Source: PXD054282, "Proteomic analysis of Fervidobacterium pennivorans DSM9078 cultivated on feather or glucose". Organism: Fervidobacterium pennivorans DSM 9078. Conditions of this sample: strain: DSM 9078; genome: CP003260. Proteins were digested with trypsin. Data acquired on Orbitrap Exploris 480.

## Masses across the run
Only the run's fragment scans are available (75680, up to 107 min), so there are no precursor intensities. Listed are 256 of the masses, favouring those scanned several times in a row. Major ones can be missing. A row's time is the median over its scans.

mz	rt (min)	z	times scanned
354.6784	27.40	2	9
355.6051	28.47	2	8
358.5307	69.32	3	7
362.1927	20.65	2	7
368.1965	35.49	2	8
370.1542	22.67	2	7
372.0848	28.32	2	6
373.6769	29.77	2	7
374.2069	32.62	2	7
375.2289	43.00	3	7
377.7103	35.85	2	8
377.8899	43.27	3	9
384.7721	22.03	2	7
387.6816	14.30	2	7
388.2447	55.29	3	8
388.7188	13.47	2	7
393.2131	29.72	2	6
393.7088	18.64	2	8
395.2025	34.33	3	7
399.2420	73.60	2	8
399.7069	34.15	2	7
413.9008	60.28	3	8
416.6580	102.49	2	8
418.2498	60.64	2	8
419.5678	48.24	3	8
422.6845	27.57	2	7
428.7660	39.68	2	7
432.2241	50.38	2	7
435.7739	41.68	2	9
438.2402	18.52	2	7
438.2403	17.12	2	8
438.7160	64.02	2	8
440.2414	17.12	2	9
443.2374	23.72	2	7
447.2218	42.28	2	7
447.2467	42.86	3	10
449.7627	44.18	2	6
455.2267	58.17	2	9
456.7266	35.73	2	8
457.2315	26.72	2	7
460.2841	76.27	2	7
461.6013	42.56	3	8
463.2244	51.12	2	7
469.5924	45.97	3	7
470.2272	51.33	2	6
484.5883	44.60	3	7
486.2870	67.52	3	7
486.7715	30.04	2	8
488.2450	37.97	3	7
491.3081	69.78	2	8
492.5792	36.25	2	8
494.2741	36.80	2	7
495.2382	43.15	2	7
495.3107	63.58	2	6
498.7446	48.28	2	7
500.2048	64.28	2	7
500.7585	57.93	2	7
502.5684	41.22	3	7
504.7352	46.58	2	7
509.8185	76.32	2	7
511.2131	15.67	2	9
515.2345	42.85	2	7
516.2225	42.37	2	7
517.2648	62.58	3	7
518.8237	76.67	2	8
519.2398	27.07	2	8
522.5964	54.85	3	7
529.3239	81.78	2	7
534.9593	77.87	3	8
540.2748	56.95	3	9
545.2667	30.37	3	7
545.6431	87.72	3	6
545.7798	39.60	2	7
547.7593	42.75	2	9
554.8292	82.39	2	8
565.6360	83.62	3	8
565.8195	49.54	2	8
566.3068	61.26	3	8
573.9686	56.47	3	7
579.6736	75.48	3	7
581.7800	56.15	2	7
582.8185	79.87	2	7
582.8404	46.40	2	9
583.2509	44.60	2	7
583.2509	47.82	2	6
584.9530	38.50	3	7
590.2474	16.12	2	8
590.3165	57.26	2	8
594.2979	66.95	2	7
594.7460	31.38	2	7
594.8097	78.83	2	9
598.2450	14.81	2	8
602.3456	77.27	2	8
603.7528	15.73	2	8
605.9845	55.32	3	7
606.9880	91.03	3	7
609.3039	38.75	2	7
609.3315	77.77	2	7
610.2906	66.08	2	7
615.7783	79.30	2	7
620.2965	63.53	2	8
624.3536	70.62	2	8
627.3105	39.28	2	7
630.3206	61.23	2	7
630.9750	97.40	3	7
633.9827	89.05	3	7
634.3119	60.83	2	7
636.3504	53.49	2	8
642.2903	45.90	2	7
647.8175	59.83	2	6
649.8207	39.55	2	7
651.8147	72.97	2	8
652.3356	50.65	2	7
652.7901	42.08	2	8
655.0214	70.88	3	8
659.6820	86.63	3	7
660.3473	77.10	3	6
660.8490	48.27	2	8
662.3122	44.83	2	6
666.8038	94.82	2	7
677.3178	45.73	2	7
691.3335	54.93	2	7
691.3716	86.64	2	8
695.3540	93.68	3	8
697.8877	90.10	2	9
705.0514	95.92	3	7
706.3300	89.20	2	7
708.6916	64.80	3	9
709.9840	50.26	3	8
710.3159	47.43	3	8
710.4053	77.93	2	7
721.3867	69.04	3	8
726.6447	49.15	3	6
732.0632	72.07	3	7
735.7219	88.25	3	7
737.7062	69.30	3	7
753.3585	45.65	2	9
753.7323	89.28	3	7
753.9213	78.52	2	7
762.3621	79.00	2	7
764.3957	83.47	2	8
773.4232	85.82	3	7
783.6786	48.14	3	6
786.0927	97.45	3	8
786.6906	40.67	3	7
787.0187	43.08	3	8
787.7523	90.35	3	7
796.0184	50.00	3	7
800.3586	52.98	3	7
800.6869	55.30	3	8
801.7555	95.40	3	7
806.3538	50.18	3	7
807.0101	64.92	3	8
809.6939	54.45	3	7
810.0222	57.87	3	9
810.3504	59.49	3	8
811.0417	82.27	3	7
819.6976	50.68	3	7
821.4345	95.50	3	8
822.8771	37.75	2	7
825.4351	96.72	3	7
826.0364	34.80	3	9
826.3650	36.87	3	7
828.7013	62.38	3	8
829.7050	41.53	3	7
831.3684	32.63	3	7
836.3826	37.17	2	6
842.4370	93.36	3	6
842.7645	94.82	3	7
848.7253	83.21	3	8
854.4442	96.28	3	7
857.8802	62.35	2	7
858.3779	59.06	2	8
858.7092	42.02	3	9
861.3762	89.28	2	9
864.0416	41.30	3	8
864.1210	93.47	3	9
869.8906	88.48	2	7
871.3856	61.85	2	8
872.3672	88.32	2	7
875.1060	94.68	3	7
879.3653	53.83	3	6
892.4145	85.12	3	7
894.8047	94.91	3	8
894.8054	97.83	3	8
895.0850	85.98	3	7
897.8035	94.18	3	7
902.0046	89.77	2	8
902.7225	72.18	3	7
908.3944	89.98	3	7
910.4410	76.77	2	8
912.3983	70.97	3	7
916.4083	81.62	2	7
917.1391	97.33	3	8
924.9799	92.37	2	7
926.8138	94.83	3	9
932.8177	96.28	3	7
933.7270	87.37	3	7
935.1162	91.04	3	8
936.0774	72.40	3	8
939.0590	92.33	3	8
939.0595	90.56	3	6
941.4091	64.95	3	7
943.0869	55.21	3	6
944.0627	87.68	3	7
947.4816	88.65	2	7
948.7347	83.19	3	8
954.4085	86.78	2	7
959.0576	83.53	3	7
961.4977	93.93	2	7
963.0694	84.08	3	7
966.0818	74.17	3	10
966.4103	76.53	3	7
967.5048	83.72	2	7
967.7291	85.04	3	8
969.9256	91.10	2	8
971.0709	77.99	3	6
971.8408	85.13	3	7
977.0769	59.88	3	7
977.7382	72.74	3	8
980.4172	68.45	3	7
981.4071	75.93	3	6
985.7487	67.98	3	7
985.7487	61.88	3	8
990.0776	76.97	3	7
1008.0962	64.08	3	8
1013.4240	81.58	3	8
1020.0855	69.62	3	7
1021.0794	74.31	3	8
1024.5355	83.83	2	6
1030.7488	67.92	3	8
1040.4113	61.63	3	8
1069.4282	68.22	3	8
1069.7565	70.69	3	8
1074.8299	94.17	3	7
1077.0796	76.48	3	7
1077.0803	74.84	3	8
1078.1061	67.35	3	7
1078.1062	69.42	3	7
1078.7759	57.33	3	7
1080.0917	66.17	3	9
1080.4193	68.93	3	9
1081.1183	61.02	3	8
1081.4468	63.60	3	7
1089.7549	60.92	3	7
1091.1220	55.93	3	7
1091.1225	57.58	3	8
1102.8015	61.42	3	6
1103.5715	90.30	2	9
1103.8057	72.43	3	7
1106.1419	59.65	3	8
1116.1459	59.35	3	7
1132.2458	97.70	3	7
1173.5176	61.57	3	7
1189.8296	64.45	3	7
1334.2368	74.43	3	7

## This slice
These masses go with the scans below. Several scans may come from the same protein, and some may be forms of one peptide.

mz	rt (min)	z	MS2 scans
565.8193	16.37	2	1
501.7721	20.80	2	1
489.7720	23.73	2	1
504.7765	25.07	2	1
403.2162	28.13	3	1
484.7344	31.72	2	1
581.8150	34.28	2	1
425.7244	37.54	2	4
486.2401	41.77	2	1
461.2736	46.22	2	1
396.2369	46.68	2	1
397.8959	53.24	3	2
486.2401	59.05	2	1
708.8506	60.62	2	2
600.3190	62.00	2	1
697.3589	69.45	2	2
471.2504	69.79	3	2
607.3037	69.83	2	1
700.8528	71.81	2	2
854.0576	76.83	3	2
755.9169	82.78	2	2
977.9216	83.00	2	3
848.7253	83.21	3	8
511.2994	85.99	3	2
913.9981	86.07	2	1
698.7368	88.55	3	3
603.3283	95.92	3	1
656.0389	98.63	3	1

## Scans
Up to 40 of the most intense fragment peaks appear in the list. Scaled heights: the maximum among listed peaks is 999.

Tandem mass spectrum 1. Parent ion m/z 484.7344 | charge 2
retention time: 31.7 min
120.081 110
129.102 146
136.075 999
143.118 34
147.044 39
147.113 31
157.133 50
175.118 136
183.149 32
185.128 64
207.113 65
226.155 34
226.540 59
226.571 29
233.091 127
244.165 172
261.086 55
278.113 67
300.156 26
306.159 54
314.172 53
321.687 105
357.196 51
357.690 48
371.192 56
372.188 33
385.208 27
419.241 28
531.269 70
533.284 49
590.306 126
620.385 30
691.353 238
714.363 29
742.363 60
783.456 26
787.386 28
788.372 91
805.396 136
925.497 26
Interpretation: YNTGNLMR (confident, 99%)
Protein: ABC-type dipeptide transport system, periplasmic component (Ferpe_2007, H9UEW1)
Ion assignments: 136.075 = imm Y, 175.118 = y1, 261.086 = b2-NH3, 278.113 = b2, 306.159 = y2, 419.241 = y3, 533.284 = y4, 590.306 = y5, 691.353 = y6, 787.386 = y7-H2O, 788.372 = y7-NH3, 805.396 = y7

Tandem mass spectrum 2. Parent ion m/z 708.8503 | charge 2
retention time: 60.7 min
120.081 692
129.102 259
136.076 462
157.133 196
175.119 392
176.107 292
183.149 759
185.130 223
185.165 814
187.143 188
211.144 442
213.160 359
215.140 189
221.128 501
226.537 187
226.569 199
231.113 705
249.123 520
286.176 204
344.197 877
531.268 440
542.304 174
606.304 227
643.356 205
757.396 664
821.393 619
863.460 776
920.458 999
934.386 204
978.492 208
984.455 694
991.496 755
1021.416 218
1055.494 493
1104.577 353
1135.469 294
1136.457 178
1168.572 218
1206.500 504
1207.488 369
Interpretation: FTLAYNTGNLM[+15.9949]R (tentative, 50%) or FTIAYNTGNLM[+15.9949]R (tentative, 50%)
The sequence fits with Ile and with Leu.
Protein: ABC-type dipeptide transport system, periplasmic component (Ferpe_2007, H9UEW1)
Ion assignments under the best match: 120.081 = imm F, 136.076 = imm Y, 175.119 = y1, 221.128 = a2, 231.113 = b2-H2O, 249.123 = b2, 286.176 = internal-TLA, 344.197 = b3-H2O, 531.268 = y4-H2O, 542.304 = y5-CH4SO, 606.304 = y5, 643.356 = y6-CH4SO, 757.396 = y7-CH4SO, 821.393 = y7, 920.458 = y8-CH4SO, 984.455 = y8, 991.496 = y9-CH4SO, 1055.494 = y9, 1104.577 = y10-CH4SO, 1168.572 = y10

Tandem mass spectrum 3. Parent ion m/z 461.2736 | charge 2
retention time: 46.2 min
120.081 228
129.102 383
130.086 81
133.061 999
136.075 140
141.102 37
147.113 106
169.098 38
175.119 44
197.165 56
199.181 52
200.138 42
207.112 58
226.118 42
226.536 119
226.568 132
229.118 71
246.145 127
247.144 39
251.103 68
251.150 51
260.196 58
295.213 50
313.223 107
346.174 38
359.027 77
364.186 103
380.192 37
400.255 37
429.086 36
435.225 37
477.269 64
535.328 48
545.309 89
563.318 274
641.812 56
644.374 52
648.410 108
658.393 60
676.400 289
Interpretation: KAISYIIN (confident, 99%)
Protein: ABC-type dipeptide transport system, periplasmic component (Ferpe_2007, H9UEW1)
Ion assignments: 133.061 = y1, 136.075 = imm Y, 200.138 = b2, 229.118 = y2-NH3, 246.145 = y2, 251.103 = internal-SY, 295.213 = b3-H2O, 313.223 = b3, 346.174 = internal-ISY-H2O, 364.186 = internal-ISY, 400.255 = b4, 435.225 = internal-AISY, 477.269 = internal-ISYI, 545.309 = b5-H2O, 563.318 = b5, 648.410 = a6, 658.393 = b6-H2O, 676.400 = b6

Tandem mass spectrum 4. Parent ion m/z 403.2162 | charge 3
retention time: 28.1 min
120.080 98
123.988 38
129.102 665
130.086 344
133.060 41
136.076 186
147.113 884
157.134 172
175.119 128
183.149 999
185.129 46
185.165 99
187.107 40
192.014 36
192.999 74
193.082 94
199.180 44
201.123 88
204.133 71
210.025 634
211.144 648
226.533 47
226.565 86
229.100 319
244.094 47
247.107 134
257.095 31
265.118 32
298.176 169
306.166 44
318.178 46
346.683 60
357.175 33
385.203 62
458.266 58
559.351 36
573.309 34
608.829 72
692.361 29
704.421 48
Interpretation: EYLDQIKGNK (tentative, 40%) or anything else (tentative, 60%)
Protein: ABC-type dipeptide transport system, periplasmic component (Ferpe_2007, H9UEW1), if the peptide is right
Ion assignments: 129.102 = y1-H2O, 130.086 = y1-NH3, 136.076 = imm Y, 147.113 = y1, 265.118 = a2, 318.178 = y3, 357.175 = internal-LDQ, 458.266 = y8++, 559.351 = y5

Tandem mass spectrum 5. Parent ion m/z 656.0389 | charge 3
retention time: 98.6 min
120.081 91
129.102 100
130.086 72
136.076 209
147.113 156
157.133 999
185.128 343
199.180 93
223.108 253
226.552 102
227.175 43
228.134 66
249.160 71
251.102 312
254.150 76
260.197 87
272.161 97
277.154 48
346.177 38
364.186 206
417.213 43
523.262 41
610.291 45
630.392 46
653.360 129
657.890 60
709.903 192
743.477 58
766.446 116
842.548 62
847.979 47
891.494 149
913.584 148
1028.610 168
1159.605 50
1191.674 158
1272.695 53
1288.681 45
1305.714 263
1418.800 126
Interpretation: AISYIINYDAVIRDVLK (confident, 99%)
Protein: ABC-type dipeptide transport system, periplasmic component (Ferpe_2007, H9UEW1)
Ion assignments: 129.102 = y1-H2O, 130.086 = y1-NH3, 136.076 = imm Y, 147.113 = y1, 157.133 = a2, 185.128 = b2, 199.180 = internal-II-CO, 223.108 = internal-SY-CO, 227.175 = internal-II, 228.134 = internal-IN, 249.160 = internal-YI-CO, 251.102 = internal-SY, 254.150 = b3-H2O, 260.197 = y2, 272.161 = b3, 277.154 = internal-YI, 346.177 = internal-ISY-H2O, 364.186 = internal-ISY, 417.213 = b4-H2O, 630.392 = y5, 653.360 = y11++, 709.903 = y12++, 743.477 = y6, 766.446 = y13++, 842.548 = y7, 847.979 = y14++, 891.494 = y15++, 913.584 = y8, 1028.610 = y9, 1191.674 = y10, 1288.681 = y11-NH3, 1305.714 = y11, 1418.800 = y12

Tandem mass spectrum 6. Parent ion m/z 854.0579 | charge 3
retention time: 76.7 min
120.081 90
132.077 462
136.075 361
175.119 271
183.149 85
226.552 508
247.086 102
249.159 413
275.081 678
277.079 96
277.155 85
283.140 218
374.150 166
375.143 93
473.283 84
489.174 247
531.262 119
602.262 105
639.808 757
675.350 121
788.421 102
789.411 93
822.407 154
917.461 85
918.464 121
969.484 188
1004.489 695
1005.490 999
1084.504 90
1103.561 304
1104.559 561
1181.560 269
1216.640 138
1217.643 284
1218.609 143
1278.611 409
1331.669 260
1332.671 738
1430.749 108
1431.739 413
Interpretation: YIGSGKWDGNGM[+15.9949]PPDFFSDINAR (fairly confident, 90%)
Protein: ABC-type dipeptide transport system, periplasmic component (Ferpe_2007, H9UEW1)
Ion assignments: 120.081 = imm F, 136.075 = imm Y, 175.119 = y1, 249.159 = a2, 277.155 = b2, 473.283 = y4, 639.808 = y11++, 822.407 = y7, 969.484 = y8, 1084.504 = y9, 1181.560 = y10, 1278.611 = y11
Probable co-eluting peptide: NC[+57.0215]VDLVSEEELLER (2+, m/z 852.91): 275.081 = b2, 374.150 = b3, 489.174 = b4, 602.262 = b5, 917.461 = y7, 1004.489 = y8, 1103.561 = y9, 1216.640 = y10, 1331.669 = y11

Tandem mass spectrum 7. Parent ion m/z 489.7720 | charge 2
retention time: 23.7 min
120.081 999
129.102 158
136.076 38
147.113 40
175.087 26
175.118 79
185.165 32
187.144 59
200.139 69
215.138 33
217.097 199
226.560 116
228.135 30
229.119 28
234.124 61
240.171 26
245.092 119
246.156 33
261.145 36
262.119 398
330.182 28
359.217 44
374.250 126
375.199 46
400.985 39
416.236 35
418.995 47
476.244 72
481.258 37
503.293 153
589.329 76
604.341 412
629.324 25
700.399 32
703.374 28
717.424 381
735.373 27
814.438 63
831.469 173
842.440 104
Interpretation: FNLTEARK (confident, 99%)
Protein: ABC-type dipeptide transport system, periplasmic component (Ferpe_2007, H9UEW1)
Ion assignments: 120.081 = imm F, 129.102 = y1-H2O, 147.113 = y1, 187.144 = internal-LT-CO, 200.139 = internal-NL-CO, 215.138 = internal-LT, 228.135 = internal-NL, 234.124 = a2, 245.092 = b2-NH3, 262.119 = b2, 359.217 = y6++, 374.250 = y3, 375.199 = b3, 416.236 = y7++, 481.258 = parent-NH3++, 503.293 = y4, 604.341 = y5, 700.399 = y6-NH3, 717.424 = y6, 814.438 = y7-NH3, 831.469 = y7

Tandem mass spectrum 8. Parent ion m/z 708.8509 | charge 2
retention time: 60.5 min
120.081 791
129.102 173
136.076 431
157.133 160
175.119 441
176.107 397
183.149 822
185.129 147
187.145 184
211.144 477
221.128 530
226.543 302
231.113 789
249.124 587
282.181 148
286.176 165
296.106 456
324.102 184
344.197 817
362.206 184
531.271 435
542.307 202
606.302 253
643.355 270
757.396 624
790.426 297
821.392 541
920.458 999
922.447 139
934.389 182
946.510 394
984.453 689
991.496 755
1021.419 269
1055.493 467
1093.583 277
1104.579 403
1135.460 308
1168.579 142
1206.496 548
Interpretation: FTLAYNTGNLM[+15.9949]R (tentative, 50%) or FTIAYNTGNLM[+15.9949]R (tentative, 50%)
The sequence fits with Ile and with Leu.
Protein: ABC-type dipeptide transport system, periplasmic component (Ferpe_2007, H9UEW1)
Ion assignments under the best match: 120.081 = imm F, 136.076 = imm Y, 157.133 = internal-LA-CO, 175.119 = y1, 185.129 = internal-LA, 221.128 = a2, 231.113 = b2-H2O, 249.124 = b2, 286.176 = internal-TLA, 344.197 = b3-H2O, 362.206 = b3, 531.271 = y4-H2O, 542.307 = y5-CH4SO, 606.302 = y5, 643.355 = y6-CH4SO, 757.396 = y7-CH4SO, 821.392 = y7, 920.458 = y8-CH4SO, 984.453 = y8, 991.496 = y9-CH4SO, 1055.493 = y9, 1104.579 = y10-CH4SO, 1168.579 = y10

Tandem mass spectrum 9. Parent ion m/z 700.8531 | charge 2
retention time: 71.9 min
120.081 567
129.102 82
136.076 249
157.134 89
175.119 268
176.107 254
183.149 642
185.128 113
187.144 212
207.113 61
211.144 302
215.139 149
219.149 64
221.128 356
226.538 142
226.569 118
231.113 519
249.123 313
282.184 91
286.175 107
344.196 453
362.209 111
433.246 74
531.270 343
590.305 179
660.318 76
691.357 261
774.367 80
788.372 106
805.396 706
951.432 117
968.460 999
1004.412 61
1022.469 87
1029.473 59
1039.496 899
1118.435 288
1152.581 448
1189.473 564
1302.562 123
Interpretation: FTLAYNTGNLMR (tentative, 50%) or FTIAYNTGNLMR (tentative, 50%)
The sequence fits with Ile and with Leu.
Protein: ABC-type dipeptide transport system, periplasmic component (Ferpe_2007, H9UEW1)
Ion assignments under the best match: 120.081 = imm F, 136.076 = imm Y, 157.134 = internal-LA-CO, 175.119 = y1, 185.128 = internal-LA, 187.144 = internal-TL-CO, 215.139 = internal-TL, 221.128 = a2, 231.113 = b2-H2O, 249.123 = b2, 286.175 = internal-TLA, 344.196 = b3-H2O, 362.209 = b3, 433.246 = b4, 590.305 = y5, 691.357 = y6, 788.372 = y7-NH3, 805.396 = y7, 951.432 = y8-NH3, 968.460 = y8, 1022.469 = y9-NH3, 1039.496 = y9, 1152.581 = y10

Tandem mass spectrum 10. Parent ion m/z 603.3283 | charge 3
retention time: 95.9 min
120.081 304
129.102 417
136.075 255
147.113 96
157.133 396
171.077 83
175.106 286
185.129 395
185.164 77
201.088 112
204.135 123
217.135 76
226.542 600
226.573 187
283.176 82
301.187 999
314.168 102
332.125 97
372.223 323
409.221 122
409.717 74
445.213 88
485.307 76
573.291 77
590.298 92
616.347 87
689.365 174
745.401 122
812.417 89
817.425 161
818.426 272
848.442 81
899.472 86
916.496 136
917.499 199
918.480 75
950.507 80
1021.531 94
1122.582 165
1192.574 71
Interpretation: IAEMIKTYLEMIAPGK (confident, 99%)
Protein: ABC-type dipeptide transport system, periplasmic component (Ferpe_2007, H9UEW1)
Ion assignments: 129.102 = y1-H2O, 136.075 = imm Y, 147.113 = y1, 157.133 = a2, 185.129 = b2, 201.088 = internal-AE, 204.135 = y2, 283.176 = y3-H2O, 301.187 = y3, 314.168 = b3, 332.125 = internal-AEM, 372.223 = y4, 445.213 = b4, 485.307 = y5, 616.347 = y6, 745.401 = y7, 812.417 = y14++, 950.507 = b8, 1021.531 = y9, 1122.582 = y10

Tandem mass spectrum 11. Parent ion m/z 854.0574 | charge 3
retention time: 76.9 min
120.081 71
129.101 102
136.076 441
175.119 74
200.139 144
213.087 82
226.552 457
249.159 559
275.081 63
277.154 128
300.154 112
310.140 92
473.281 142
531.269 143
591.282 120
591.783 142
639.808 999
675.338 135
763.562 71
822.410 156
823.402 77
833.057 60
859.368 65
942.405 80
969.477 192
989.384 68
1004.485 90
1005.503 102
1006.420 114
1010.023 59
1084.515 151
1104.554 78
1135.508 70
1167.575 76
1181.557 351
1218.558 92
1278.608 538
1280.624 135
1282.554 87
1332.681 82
The same precursor as scan 6 and at about the same time. The peaks in common include that scan's b2, y1, y4, y7, y8, y10, y11 and y11++.
Interpretation: YIGSGKWDGNGM[+15.9949]PPDFFSDINAR (fairly confident, 90%)
Protein: ABC-type dipeptide transport system, periplasmic component (Ferpe_2007, H9UEW1)
Ion assignments: 120.081 = imm F, 136.076 = imm Y, 175.119 = y1, 213.087 = internal-PD, 249.159 = a2, 277.154 = b2, 310.140 = internal-PPD, 473.281 = y4, 591.282 = y10++, 591.783 = y10++ isotope, 639.808 = y11++, 675.338 = y6, 822.410 = y7, 969.477 = y8, 1135.508 = b11, 1181.557 = y10, 1218.558 = b12-CH4SO, 1278.608 = y11, 1282.554 = b12

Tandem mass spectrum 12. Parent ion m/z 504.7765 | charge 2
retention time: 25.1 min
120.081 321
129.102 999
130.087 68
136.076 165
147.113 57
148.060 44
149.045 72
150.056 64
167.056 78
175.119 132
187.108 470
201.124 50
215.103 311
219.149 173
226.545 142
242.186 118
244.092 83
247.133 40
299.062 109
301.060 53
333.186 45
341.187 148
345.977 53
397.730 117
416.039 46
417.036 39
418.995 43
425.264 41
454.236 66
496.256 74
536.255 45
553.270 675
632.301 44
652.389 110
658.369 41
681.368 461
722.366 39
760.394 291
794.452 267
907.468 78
Interpretation: DVLKGYGTR (confident, 99%)
Protein: ABC-type dipeptide transport system, periplasmic component (Ferpe_2007, H9UEW1)
Ion assignments: 136.076 = imm Y, 175.119 = y1, 187.108 = a2, 215.103 = b2, 242.186 = internal-LK, 333.186 = y3, 341.187 = y6++, 397.730 = y7++, 496.256 = y4, 553.270 = y5, 681.368 = y6, 794.452 = y7

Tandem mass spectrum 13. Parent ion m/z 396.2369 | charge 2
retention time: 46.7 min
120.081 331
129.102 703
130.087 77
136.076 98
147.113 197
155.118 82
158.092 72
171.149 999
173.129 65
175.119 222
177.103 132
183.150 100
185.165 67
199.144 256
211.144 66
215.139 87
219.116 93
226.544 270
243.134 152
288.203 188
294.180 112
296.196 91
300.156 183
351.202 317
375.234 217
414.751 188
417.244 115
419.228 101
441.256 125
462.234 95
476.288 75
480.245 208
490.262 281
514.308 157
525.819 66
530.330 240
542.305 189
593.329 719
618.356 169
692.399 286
Interpretation: VVLEGFK (confident, 99%)
Protein: ABC-type dipeptide transport system, periplasmic component (Ferpe_2007, H9UEW1)
Ion assignments: 120.081 = imm F, 129.102 = y1-H2O, 130.087 = y1-NH3, 147.113 = y1, 171.149 = a2, 199.144 = b2, 215.139 = internal-LE-CO, 243.134 = internal-LE, 294.180 = y2, 300.156 = internal-LEG, 351.202 = y3, 462.234 = y4-H2O, 480.245 = y4, 593.329 = y5, 692.399 = y6

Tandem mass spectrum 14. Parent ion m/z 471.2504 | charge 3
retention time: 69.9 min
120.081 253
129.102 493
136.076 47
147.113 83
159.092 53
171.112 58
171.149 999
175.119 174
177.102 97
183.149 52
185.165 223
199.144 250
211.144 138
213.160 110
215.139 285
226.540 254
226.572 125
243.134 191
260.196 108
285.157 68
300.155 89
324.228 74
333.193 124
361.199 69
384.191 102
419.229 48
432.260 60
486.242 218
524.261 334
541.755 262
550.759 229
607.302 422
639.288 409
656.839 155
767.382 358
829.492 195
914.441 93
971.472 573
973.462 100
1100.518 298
Against scan 13, the neutral mass is about 620.27 Da heavier. The peaks in common include scan 13's b2. Shifted by that mass: that scan's y1 to 767.382 (y5 here), y2 to 914.441 (y6 here), y3 to 971.472 (y7 here), y4 to 1100.518 (y8 here).
Interpretation: VVLEGFKDYWR (confident, 99%)
Protein: ABC-type dipeptide transport system, periplasmic component (Ferpe_2007, H9UEW1)
Ion assignments: 120.081 = imm F, 136.076 = imm Y, 159.092 = imm W, 171.149 = a2, 175.119 = y1, 185.165 = internal-VL-CO, 199.144 = b2, 213.160 = internal-VL, 215.139 = internal-LE-CO, 243.134 = internal-LE, 300.155 = internal-LEG, 333.193 = internal-GFK, 361.199 = y2, 384.191 = y5++, 486.242 = y7++, 524.261 = y3, 541.755 = y8-H2O++, 550.759 = y8++, 607.302 = y9++, 639.288 = y4, 656.839 = y10++, 767.382 = y5, 914.441 = y6, 971.472 = y7, 1100.518 = y8

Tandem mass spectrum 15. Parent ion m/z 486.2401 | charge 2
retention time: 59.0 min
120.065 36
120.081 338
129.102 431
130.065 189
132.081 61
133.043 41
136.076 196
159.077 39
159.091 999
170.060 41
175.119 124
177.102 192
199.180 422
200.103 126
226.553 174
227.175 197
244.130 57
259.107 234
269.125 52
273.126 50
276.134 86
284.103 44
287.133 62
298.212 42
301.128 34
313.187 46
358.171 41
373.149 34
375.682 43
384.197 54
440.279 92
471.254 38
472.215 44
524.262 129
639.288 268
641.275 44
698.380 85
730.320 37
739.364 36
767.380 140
Compared with scan 14, the neutral mass is about 440.26 Da lighter. The peaks in common include that scan's y1, y3, y4, y5 and y5++.
Interpretation: GFKDYWR (fairly confident, 95%)
Protein: ABC-type dipeptide transport system, periplasmic component (Ferpe_2007, H9UEW1)
Ion assignments: 120.081 = imm F, 136.076 = imm Y, 159.091 = imm W, 175.119 = y1, 177.102 = a2, 244.130 = internal-KD, 375.682 = y5-NH3++, 384.197 = y5++, 524.262 = y3, 639.288 = y4, 767.380 = y5

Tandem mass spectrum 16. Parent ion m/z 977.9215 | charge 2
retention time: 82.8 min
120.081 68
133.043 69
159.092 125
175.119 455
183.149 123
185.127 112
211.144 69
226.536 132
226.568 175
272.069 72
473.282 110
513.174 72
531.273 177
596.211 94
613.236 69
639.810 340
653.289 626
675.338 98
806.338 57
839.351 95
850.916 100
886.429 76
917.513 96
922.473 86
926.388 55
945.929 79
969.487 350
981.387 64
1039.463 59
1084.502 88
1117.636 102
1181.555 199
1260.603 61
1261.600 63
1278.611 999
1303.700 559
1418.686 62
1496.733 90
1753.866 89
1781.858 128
Relative to scan 11, this peptide measures about 605.32 Da lighter. Recurring here: that scan's y1, y4, y6, y8, y10, y11 and y11++.
Interpretation: WDGNGM[+15.9949]PPDFFSDINAR (fairly confident, 90%)
Protein: ABC-type dipeptide transport system, periplasmic component (Ferpe_2007, H9UEW1)
Ion assignments: 120.081 = imm F, 159.092 = imm W, 175.119 = y1, 473.282 = y4, 513.174 = b5-NH3, 613.236 = b6-CH4SO, 639.810 = y11++, 675.338 = y6, 945.929 = parent-CH4SO++, 969.487 = y8, 1084.502 = y9, 1181.555 = y10, 1260.603 = y11-H2O, 1261.600 = y11-H2O isotope, 1278.611 = y11

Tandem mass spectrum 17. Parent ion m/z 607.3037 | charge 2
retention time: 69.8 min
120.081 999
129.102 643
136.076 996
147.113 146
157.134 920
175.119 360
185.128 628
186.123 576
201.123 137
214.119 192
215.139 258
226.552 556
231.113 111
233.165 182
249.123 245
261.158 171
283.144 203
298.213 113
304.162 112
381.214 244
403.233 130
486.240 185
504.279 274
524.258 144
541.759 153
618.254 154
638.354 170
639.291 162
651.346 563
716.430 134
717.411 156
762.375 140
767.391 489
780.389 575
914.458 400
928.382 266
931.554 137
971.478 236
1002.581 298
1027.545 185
Compared with scan 14, this peptide measures about 198.14 Da lighter. Shared peaks include scan 14's y1, y3, y4, y5, y6, y7 and y7++.
Interpretation: LEGFKDYWR (confident, 99%)
Protein: ABC-type dipeptide transport system, periplasmic component (Ferpe_2007, H9UEW1)
Ion assignments: 120.081 = imm F, 136.076 = imm Y, 175.119 = y1, 215.139 = a2, 486.240 = y7++, 524.258 = y3, 541.759 = y8-H2O++, 639.291 = y4, 767.391 = y5, 914.458 = y6, 971.478 = y7

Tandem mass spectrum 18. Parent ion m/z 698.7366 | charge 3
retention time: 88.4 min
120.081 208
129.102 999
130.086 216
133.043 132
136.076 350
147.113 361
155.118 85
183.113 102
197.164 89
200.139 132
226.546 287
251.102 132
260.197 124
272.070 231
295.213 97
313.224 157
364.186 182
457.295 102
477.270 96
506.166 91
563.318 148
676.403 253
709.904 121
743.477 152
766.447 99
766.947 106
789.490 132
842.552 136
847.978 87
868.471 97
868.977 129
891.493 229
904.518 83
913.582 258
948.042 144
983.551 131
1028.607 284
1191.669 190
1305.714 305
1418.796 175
Relative to scan 5, this peptide measures about 128.09 Da heavier. The peaks in common include that scan's y9, y10, y11, y12, y12++, y13++, y14++ and y15++. Shifted by that mass: scan 5's b2 to 313.224 (b3 here).
Interpretation: KAISYIINYDAVIRDVLK (confident, 99%)
Protein: ABC-type dipeptide transport system, periplasmic component (Ferpe_2007, H9UEW1)
Ion assignments: 129.102 = y1-H2O, 130.086 = y1-NH3, 136.076 = imm Y, 147.113 = y1, 183.113 = b2-NH3, 200.139 = b2, 251.102 = internal-SY, 260.197 = y2, 295.213 = b3-H2O, 313.224 = b3, 364.186 = internal-ISY, 457.295 = y8++, 477.270 = internal-ISYI, 563.318 = b5, 676.403 = b6, 709.904 = y12++, 743.477 = y6, 766.447 = y13++, 766.947 = y13++ isotope, 789.490 = b7, 842.552 = y7, 847.978 = y14++, 868.471 = b15++, 868.977 = b15++ isotope, 891.493 = y15++, 913.582 = y8, 948.042 = y16++, 983.551 = y17++, 1028.607 = y9, 1191.669 = y10, 1305.714 = y11, 1418.796 = y12

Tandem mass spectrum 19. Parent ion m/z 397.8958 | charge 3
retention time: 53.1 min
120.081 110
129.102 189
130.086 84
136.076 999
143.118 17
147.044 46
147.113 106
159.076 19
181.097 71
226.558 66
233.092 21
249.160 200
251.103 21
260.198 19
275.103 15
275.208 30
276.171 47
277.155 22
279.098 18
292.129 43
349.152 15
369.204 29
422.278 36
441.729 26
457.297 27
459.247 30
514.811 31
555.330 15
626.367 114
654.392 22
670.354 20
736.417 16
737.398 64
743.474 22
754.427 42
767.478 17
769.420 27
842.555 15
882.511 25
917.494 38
Against scan 5, the neutral mass is about 774.43 Da lighter. Shared peaks include scan 5's y1, y2, y6 and y7.
Interpretation: YDAVIRDVLK (fairly confident, 95%)
Protein: ABC-type dipeptide transport system, periplasmic component (Ferpe_2007, H9UEW1)
Ion assignments: 129.102 = y1-H2O, 130.086 = y1-NH3, 136.076 = imm Y, 147.113 = y1, 251.103 = a2, 260.198 = y2, 279.098 = b2, 457.297 = y8++, 514.811 = y9++, 743.474 = y6, 842.555 = y7

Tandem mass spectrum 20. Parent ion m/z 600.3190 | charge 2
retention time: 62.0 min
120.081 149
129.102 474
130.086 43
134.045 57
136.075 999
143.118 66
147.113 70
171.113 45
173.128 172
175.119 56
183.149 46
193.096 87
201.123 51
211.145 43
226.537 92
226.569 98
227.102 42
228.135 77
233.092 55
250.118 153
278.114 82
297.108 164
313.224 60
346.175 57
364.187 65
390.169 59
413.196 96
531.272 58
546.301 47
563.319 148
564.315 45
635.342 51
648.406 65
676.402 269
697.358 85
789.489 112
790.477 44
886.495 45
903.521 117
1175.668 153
Compared with scan 3, the neutral mass is about 278.09 Da heavier. Shared peaks include that scan's b3, b5 and b6.
Interpretation: KAISYIINYD (confident, 99%)
Protein: ABC-type dipeptide transport system, periplasmic component (Ferpe_2007, H9UEW1)
Ion assignments: 134.045 = y1, 136.075 = imm Y, 173.128 = internal-IS-CO, 201.123 = internal-IS, 228.135 = internal-IN, 250.118 = internal-NY-CO, 278.114 = internal-NY, 297.108 = y2, 313.224 = b3, 346.175 = internal-ISY-H2O, 364.187 = internal-ISY, 563.319 = b5, 648.406 = a6, 676.402 = b6, 789.489 = b7, 886.495 = b8-NH3, 903.521 = b8

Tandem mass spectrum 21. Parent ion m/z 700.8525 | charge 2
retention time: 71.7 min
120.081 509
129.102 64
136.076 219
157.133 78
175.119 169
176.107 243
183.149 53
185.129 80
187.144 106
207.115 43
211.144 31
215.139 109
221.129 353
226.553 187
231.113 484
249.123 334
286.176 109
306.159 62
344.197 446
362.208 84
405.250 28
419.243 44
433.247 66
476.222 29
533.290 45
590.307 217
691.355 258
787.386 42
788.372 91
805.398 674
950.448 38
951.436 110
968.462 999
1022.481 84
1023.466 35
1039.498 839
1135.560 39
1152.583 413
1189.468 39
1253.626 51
Interpretation: FTLAYNTGNLMR (tentative, 50%) or FTIAYNTGNLMR (tentative, 50%)
The sequence fits with Ile and with Leu.
Protein: ABC-type dipeptide transport system, periplasmic component (Ferpe_2007, H9UEW1)
Ion assignments under the best match: 120.081 = imm F, 136.076 = imm Y, 157.133 = internal-LA-CO, 175.119 = y1, 185.129 = internal-LA, 187.144 = internal-TL-CO, 215.139 = internal-TL, 221.129 = a2, 231.113 = b2-H2O, 249.123 = b2, 286.176 = internal-TLA, 306.159 = y2, 344.197 = b3-H2O, 362.208 = b3, 405.250 = a4, 419.243 = y3, 433.247 = b4, 476.222 = y8-NH3++, 533.290 = y4, 590.307 = y5, 691.355 = y6, 787.386 = y7-H2O, 788.372 = y7-NH3, 805.398 = y7, 950.448 = y8-H2O, 951.436 = y8-NH3, 968.462 = y8, 1022.481 = y9-NH3, 1039.498 = y9, 1135.560 = y10-NH3, 1152.583 = y10, 1253.626 = y11

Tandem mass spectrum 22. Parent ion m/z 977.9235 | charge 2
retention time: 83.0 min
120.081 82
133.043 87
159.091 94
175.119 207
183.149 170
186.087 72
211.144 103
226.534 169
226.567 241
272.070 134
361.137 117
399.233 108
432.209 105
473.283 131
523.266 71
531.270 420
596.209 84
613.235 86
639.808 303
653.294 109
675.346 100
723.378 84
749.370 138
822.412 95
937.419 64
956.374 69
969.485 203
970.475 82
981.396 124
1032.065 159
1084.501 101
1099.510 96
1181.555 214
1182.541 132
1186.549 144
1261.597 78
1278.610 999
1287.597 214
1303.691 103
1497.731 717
Same precursor as scan 16 and at about the same time. The peaks in common include that scan's y1, y4, y6, y8, y9, y10, y11 and y11++.
Interpretation: WDGNGM[+15.9949]PPDFFSDINAR (confident, 99%)
Protein: ABC-type dipeptide transport system, periplasmic component (Ferpe_2007, H9UEW1)
Ion assignments: 120.081 = imm F, 159.091 = imm W, 175.119 = y1, 473.283 = y4, 613.235 = b6-CH4SO, 639.808 = y11++, 675.346 = y6, 822.412 = y7, 969.485 = y8, 1084.501 = y9, 1181.555 = y10, 1261.597 = y11-NH3, 1278.610 = y11

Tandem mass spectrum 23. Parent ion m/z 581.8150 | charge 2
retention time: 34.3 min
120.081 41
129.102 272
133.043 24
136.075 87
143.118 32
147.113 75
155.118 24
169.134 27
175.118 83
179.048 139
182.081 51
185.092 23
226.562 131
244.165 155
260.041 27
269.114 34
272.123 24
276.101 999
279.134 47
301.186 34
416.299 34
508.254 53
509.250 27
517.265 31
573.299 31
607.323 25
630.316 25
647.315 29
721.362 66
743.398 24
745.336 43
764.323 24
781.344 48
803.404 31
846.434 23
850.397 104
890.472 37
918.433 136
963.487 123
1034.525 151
Interpretation: KALDKAW[+31.9898]NGK (doubtful, 30%) or anything else (leaning, 70%)
Protein: ABC-type dipeptide transport system, periplasmic component (Ferpe_2007, H9UEW1), if the peptide is right
Ion assignments: 129.102 = y1-H2O, 147.113 = y1, 509.250 = y9-NH3++, 573.299 = parent-NH3++, 850.397 = y7, 963.487 = y8, 1034.525 = y9

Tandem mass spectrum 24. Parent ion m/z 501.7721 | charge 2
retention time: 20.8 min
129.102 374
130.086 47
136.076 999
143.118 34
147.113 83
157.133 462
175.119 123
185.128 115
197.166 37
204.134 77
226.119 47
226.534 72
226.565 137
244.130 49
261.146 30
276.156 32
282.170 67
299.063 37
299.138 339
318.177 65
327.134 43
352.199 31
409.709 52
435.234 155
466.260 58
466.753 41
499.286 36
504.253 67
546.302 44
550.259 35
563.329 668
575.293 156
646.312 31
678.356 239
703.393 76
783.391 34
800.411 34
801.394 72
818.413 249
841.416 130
Interpretation: ALDKAWNGK (confident, 99%)
Protein: ABC-type dipeptide transport system, periplasmic component (Ferpe_2007, H9UEW1)
Ion assignments: 129.102 = y1-H2O, 130.086 = y1-NH3, 147.113 = y1, 157.133 = a2, 185.128 = b2, 204.134 = y2, 318.177 = y3, 352.199 = y6++, 409.709 = y7++, 466.260 = y8++, 499.286 = b5, 504.253 = y4, 575.293 = y5, 703.393 = y6, 800.411 = y7-H2O, 801.394 = y7-NH3, 818.413 = y7

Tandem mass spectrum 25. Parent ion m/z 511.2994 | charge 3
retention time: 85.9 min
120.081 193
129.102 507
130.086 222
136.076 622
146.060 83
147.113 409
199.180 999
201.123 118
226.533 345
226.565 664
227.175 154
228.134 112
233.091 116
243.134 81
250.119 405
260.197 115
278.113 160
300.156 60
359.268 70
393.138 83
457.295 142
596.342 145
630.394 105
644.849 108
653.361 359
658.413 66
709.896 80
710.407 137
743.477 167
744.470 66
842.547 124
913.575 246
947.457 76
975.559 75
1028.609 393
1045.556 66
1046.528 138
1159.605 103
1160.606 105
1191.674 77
Against scan 19, the neutral mass is about 340.21 Da heavier. Recurring here: scan 19's y1, y2, y6, y7 and y8++.
Interpretation: IINYDAVIRDVLK (confident, 99%)
Protein: ABC-type dipeptide transport system, periplasmic component (Ferpe_2007, H9UEW1)
Ion assignments: 129.102 = y1-H2O, 130.086 = y1-NH3, 136.076 = imm Y, 147.113 = y1, 199.180 = a2, 227.175 = b2, 228.134 = internal-IN, 250.119 = internal-NY-CO, 260.197 = y2, 278.113 = internal-NY, 359.268 = y3, 393.138 = internal-NYD, 457.295 = y8++, 596.342 = y10++, 630.394 = y5, 644.849 = y11-NH3++, 653.361 = y11++, 743.477 = y6, 842.547 = y7, 913.575 = y8, 1028.609 = y9, 1191.674 = y10

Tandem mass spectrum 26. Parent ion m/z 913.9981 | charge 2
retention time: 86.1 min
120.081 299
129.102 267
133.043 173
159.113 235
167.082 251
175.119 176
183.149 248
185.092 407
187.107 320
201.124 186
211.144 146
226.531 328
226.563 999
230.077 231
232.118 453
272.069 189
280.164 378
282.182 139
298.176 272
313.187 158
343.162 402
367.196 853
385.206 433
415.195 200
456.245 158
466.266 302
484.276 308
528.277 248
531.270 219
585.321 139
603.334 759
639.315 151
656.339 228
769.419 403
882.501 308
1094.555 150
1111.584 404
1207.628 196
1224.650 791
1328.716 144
Interpretation: GNKDIQIIDNIPSLSVT (fairly confident, 90%)
Protein: ABC-type dipeptide transport system, periplasmic component (Ferpe_2007, H9UEW1)
Ion assignments: 201.124 = y2-H2O, 280.164 = internal-IPS-H2O, 298.176 = internal-IPS, 343.162 = internal-IDN, 385.206 = internal-PSLS, 415.195 = b4, 456.245 = internal-IIDN, 484.276 = internal-PSLSV, 528.277 = b5, 585.321 = y6-H2O, 603.334 = y6, 639.315 = b6-NH3, 656.339 = b6, 769.419 = b7, 882.501 = b8, 1094.555 = b10-NH3, 1111.584 = b10, 1207.628 = b11-NH3, 1224.650 = b11

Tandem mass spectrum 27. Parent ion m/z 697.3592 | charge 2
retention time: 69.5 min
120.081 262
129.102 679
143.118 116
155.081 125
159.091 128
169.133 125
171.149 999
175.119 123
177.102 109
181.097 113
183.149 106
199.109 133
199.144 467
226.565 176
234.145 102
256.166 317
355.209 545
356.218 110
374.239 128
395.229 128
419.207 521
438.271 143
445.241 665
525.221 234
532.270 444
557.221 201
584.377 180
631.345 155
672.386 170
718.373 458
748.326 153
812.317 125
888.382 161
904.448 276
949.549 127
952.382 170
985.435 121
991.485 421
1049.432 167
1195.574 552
Interpretation: VVGFSWSVSPNSK (confident, 99%)
Protein: ABC-type dipeptide transport system, periplasmic component (Ferpe_2007, H9UEW1)
Ion assignments: 120.081 = imm F, 129.102 = y1-H2O, 159.091 = imm W, 171.149 = a2, 199.144 = b2, 234.145 = y2, 256.166 = b3, 445.241 = y4, 532.270 = y5, 631.345 = y6, 718.373 = y7, 904.448 = y8, 991.485 = y9, 1195.574 = y11

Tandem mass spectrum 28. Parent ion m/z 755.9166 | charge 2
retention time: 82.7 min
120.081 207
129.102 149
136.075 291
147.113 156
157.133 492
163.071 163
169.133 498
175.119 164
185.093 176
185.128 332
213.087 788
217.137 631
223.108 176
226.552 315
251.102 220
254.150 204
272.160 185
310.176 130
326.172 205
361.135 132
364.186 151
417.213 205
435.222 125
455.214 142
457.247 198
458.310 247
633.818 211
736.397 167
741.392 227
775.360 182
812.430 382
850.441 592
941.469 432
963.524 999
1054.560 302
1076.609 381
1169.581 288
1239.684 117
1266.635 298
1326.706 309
Relative to scan 5, this peptide measures about 455.28 Da lighter. Recurring here: that scan's b2 and b3. Shifted by that mass: that scan's y5 to 175.119 (y1 here), y8 to 458.310 (y4 here), y10 to 736.397 (y6 here), y11 to 850.441 (y7 here), y12 to 963.524 (y8 here).
Interpretation: AISYIINYDAVIR (confident, 99%)
Protein: ABC-type dipeptide transport system, periplasmic component (Ferpe_2007, H9UEW1)
Ion assignments: 136.075 = imm Y, 157.133 = a2, 175.119 = y1, 185.128 = b2, 223.108 = internal-SY-CO, 251.102 = internal-SY, 254.150 = b3-H2O, 272.160 = b3, 364.186 = internal-ISY, 417.213 = b4-H2O, 435.222 = b4, 458.310 = y4, 736.397 = y6, 850.441 = y7, 963.524 = y8, 1076.609 = y9, 1326.706 = y11

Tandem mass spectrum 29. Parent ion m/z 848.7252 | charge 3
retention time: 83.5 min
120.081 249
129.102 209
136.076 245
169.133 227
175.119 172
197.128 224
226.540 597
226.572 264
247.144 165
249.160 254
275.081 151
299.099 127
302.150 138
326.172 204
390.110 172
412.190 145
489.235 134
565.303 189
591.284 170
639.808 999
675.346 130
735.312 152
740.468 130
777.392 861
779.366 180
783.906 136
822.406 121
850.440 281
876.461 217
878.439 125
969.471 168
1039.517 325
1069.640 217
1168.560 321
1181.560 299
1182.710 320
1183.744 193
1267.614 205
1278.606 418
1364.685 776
Against scan 11, this peptide measures about 16.00 Da lighter. The peaks in common include that scan's y1, y6, y7, y8, y10, y10++, y11 and y11++.
Interpretation: YIGSGKWDGNGMPPDFFSDINAR (fairly confident, 90%)
Protein: ABC-type dipeptide transport system, periplasmic component (Ferpe_2007, H9UEW1)
Ion assignments: 120.081 = imm F, 136.076 = imm Y, 175.119 = y1, 249.160 = a2, 591.284 = y10++, 639.808 = y11++, 675.346 = y6, 822.406 = y7, 969.471 = y8, 1181.560 = y10, 1278.606 = y11

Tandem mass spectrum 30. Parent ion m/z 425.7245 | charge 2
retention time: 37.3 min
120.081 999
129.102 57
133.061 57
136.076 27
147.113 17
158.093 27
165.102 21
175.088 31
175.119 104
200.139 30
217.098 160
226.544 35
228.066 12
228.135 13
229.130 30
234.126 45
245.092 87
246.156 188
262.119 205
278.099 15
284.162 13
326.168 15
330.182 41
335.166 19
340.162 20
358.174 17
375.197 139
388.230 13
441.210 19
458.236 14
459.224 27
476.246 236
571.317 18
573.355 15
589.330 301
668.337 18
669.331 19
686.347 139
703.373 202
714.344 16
Against scan 7, the neutral mass is about 128.10 Da lighter. Recurring here: scan 7's b2. Shifted by that mass: that scan's y3 to 246.156 (y2 here), y6 to 589.330 (y5 here), y7 to 703.373 (y6 here).
Interpretation: FNLTEAR (confident, 99%)
Protein: ABC-type dipeptide transport system, periplasmic component (Ferpe_2007, H9UEW1)
Ion assignments: 120.081 = imm F, 158.093 = y1-NH3, 175.119 = y1, 200.139 = internal-NL-CO, 228.135 = internal-NL, 229.130 = y2-NH3, 234.126 = a2, 245.092 = b2-NH3, 246.156 = y2, 262.119 = b2, 358.174 = b3-NH3, 458.236 = b4-H2O, 459.224 = b4-NH3, 476.246 = b4, 571.317 = y5-H2O, 589.330 = y5, 686.347 = y6-NH3, 703.373 = y6

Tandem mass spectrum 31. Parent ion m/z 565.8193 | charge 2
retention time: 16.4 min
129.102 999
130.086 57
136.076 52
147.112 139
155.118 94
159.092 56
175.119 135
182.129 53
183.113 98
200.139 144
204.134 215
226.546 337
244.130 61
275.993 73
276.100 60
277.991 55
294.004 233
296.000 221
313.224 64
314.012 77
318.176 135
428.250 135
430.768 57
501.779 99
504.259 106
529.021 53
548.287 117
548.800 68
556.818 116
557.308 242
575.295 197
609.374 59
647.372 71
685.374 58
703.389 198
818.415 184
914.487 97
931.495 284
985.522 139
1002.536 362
Relative to scan 24, this peptide measures about 128.09 Da heavier. Shared peaks include scan 24's y1, y2, y3, y4, y5, y6 and y7. Moved by the same mass: that scan's b2 to 313.224 (b3 here).
Interpretation: KALDKAWNGK (confident, 99%)
Protein: ABC-type dipeptide transport system, periplasmic component (Ferpe_2007, H9UEW1)
Ion assignments: 129.102 = y1-H2O, 130.086 = y1-NH3, 147.112 = y1, 159.092 = imm W, 182.129 = b2-H2O, 183.113 = b2-NH3, 200.139 = b2, 204.134 = y2, 244.130 = internal-DK, 313.224 = b3, 318.176 = y3, 428.250 = b4, 501.779 = y9++, 504.259 = y4, 556.818 = parent-H2O++, 557.308 = parent-NH3++, 575.295 = y5, 609.374 = b6-H2O, 703.389 = y6, 818.415 = y7, 931.495 = y8, 985.522 = y9-NH3, 1002.536 = y9

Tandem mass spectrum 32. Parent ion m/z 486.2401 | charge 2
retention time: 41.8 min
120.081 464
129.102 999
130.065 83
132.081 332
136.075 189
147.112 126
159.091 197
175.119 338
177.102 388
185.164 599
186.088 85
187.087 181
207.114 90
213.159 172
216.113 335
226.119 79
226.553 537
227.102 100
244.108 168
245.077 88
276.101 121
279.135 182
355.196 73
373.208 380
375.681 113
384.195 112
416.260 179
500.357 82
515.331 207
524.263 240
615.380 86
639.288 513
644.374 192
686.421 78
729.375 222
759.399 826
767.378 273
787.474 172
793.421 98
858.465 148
The same precursor as scan 15, but 17 min earlier. Recurring here: scan 15's y1, y3, y4, y5 and y5++.
Interpretation: GFKDYWR (fairly confident, 95%)
Protein: ABC-type dipeptide transport system, periplasmic component (Ferpe_2007, H9UEW1)
Ion assignments: 120.081 = imm F, 136.075 = imm Y, 159.091 = imm W, 175.119 = y1, 177.102 = a2, 187.087 = b2-H2O, 375.681 = y5-NH3++, 384.195 = y5++, 524.263 = y3, 639.288 = y4, 767.378 = y5

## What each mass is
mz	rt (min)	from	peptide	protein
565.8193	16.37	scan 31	KALDKAWNGK	ABC-type dipeptide transport system, periplasmic component (H9UEW1)
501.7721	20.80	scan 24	ALDKAWNGK	ABC-type dipeptide transport system, periplasmic component (H9UEW1)
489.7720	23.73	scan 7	FNLTEARK	ABC-type dipeptide transport system, periplasmic component (H9UEW1)
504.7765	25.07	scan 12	DVLKGYGTR	ABC-type dipeptide transport system, periplasmic component (H9UEW1)
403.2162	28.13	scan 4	EYLDQIKGNK (only a guess)	ABC-type dipeptide transport system, periplasmic component (H9UEW1), if the peptide is right
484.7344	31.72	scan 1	YNTGNLMR	ABC-type dipeptide transport system, periplasmic component (H9UEW1)
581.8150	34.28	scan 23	KALDKAW[+31.9898]NGK (only a guess)	ABC-type dipeptide transport system, periplasmic component (H9UEW1), if the peptide is right
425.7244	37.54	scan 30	FNLTEAR	ABC-type dipeptide transport system, periplasmic component (H9UEW1)
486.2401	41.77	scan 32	GFKDYWR	ABC-type dipeptide transport system, periplasmic component (H9UEW1)
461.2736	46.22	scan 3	KAISYIIN	ABC-type dipeptide transport system, periplasmic component (H9UEW1)
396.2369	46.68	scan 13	VVLEGFK	ABC-type dipeptide transport system, periplasmic component (H9UEW1)
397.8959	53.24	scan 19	YDAVIRDVLK	ABC-type dipeptide transport system, periplasmic component (H9UEW1)
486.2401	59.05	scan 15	GFKDYWR	ABC-type dipeptide transport system, periplasmic component (H9UEW1)
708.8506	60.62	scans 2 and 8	FTLAYNTGNLM[+15.9949]R (I or L uncertain)	ABC-type dipeptide transport system, periplasmic component (H9UEW1)
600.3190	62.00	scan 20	KAISYIINYD	ABC-type dipeptide transport system, periplasmic component (H9UEW1)
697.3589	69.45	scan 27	VVGFSWSVSPNSK	ABC-type dipeptide transport system, periplasmic component (H9UEW1)
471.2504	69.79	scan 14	VVLEGFKDYWR	ABC-type dipeptide transport system, periplasmic component (H9UEW1)
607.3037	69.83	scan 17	LEGFKDYWR	ABC-type dipeptide transport system, periplasmic component (H9UEW1)
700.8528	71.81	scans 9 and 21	FTLAYNTGNLMR (I or L uncertain)	ABC-type dipeptide transport system, periplasmic component (H9UEW1)
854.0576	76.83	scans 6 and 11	YIGSGKWDGNGM[+15.9949]PPDFFSDINAR	ABC-type dipeptide transport system, periplasmic component (H9UEW1)
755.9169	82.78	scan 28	AISYIINYDAVIR	ABC-type dipeptide transport system, periplasmic component (H9UEW1)
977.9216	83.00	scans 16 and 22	WDGNGM[+15.9949]PPDFFSDINAR	ABC-type dipeptide transport system, periplasmic component (H9UEW1)
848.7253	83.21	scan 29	YIGSGKWDGNGMPPDFFSDINAR	ABC-type dipeptide transport system, periplasmic component (H9UEW1)
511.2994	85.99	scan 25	IINYDAVIRDVLK	ABC-type dipeptide transport system, periplasmic component (H9UEW1)
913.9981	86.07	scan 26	GNKDIQIIDNIPSLSVT	ABC-type dipeptide transport system, periplasmic component (H9UEW1)
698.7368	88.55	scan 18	KAISYIINYDAVIRDVLK	ABC-type dipeptide transport system, periplasmic component (H9UEW1)
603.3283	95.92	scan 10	IAEMIKTYLEMIAPGK	ABC-type dipeptide transport system, periplasmic component (H9UEW1)
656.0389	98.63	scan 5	AISYIINYDAVIRDVLK	ABC-type dipeptide transport system, periplasmic component (H9UEW1)

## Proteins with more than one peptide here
- Scans 1, 2, 3, 5, 6, 7, 8, 9, 10, 11, 12, 13, 14, 15, 16, 17, 18, 19, 20, 21, 22, 24, 25, 26, 27, 28, 29, 30, 31 and 32: 23 peptides of ABC-type dipeptide transport system, periplasmic component (Ferpe_2007, H9UEW1). These scans cover residues 269-279, 322-397, 418-434, 442-453 and 456-471 of its 615 residues. Scans 4 and 23 may belong here too.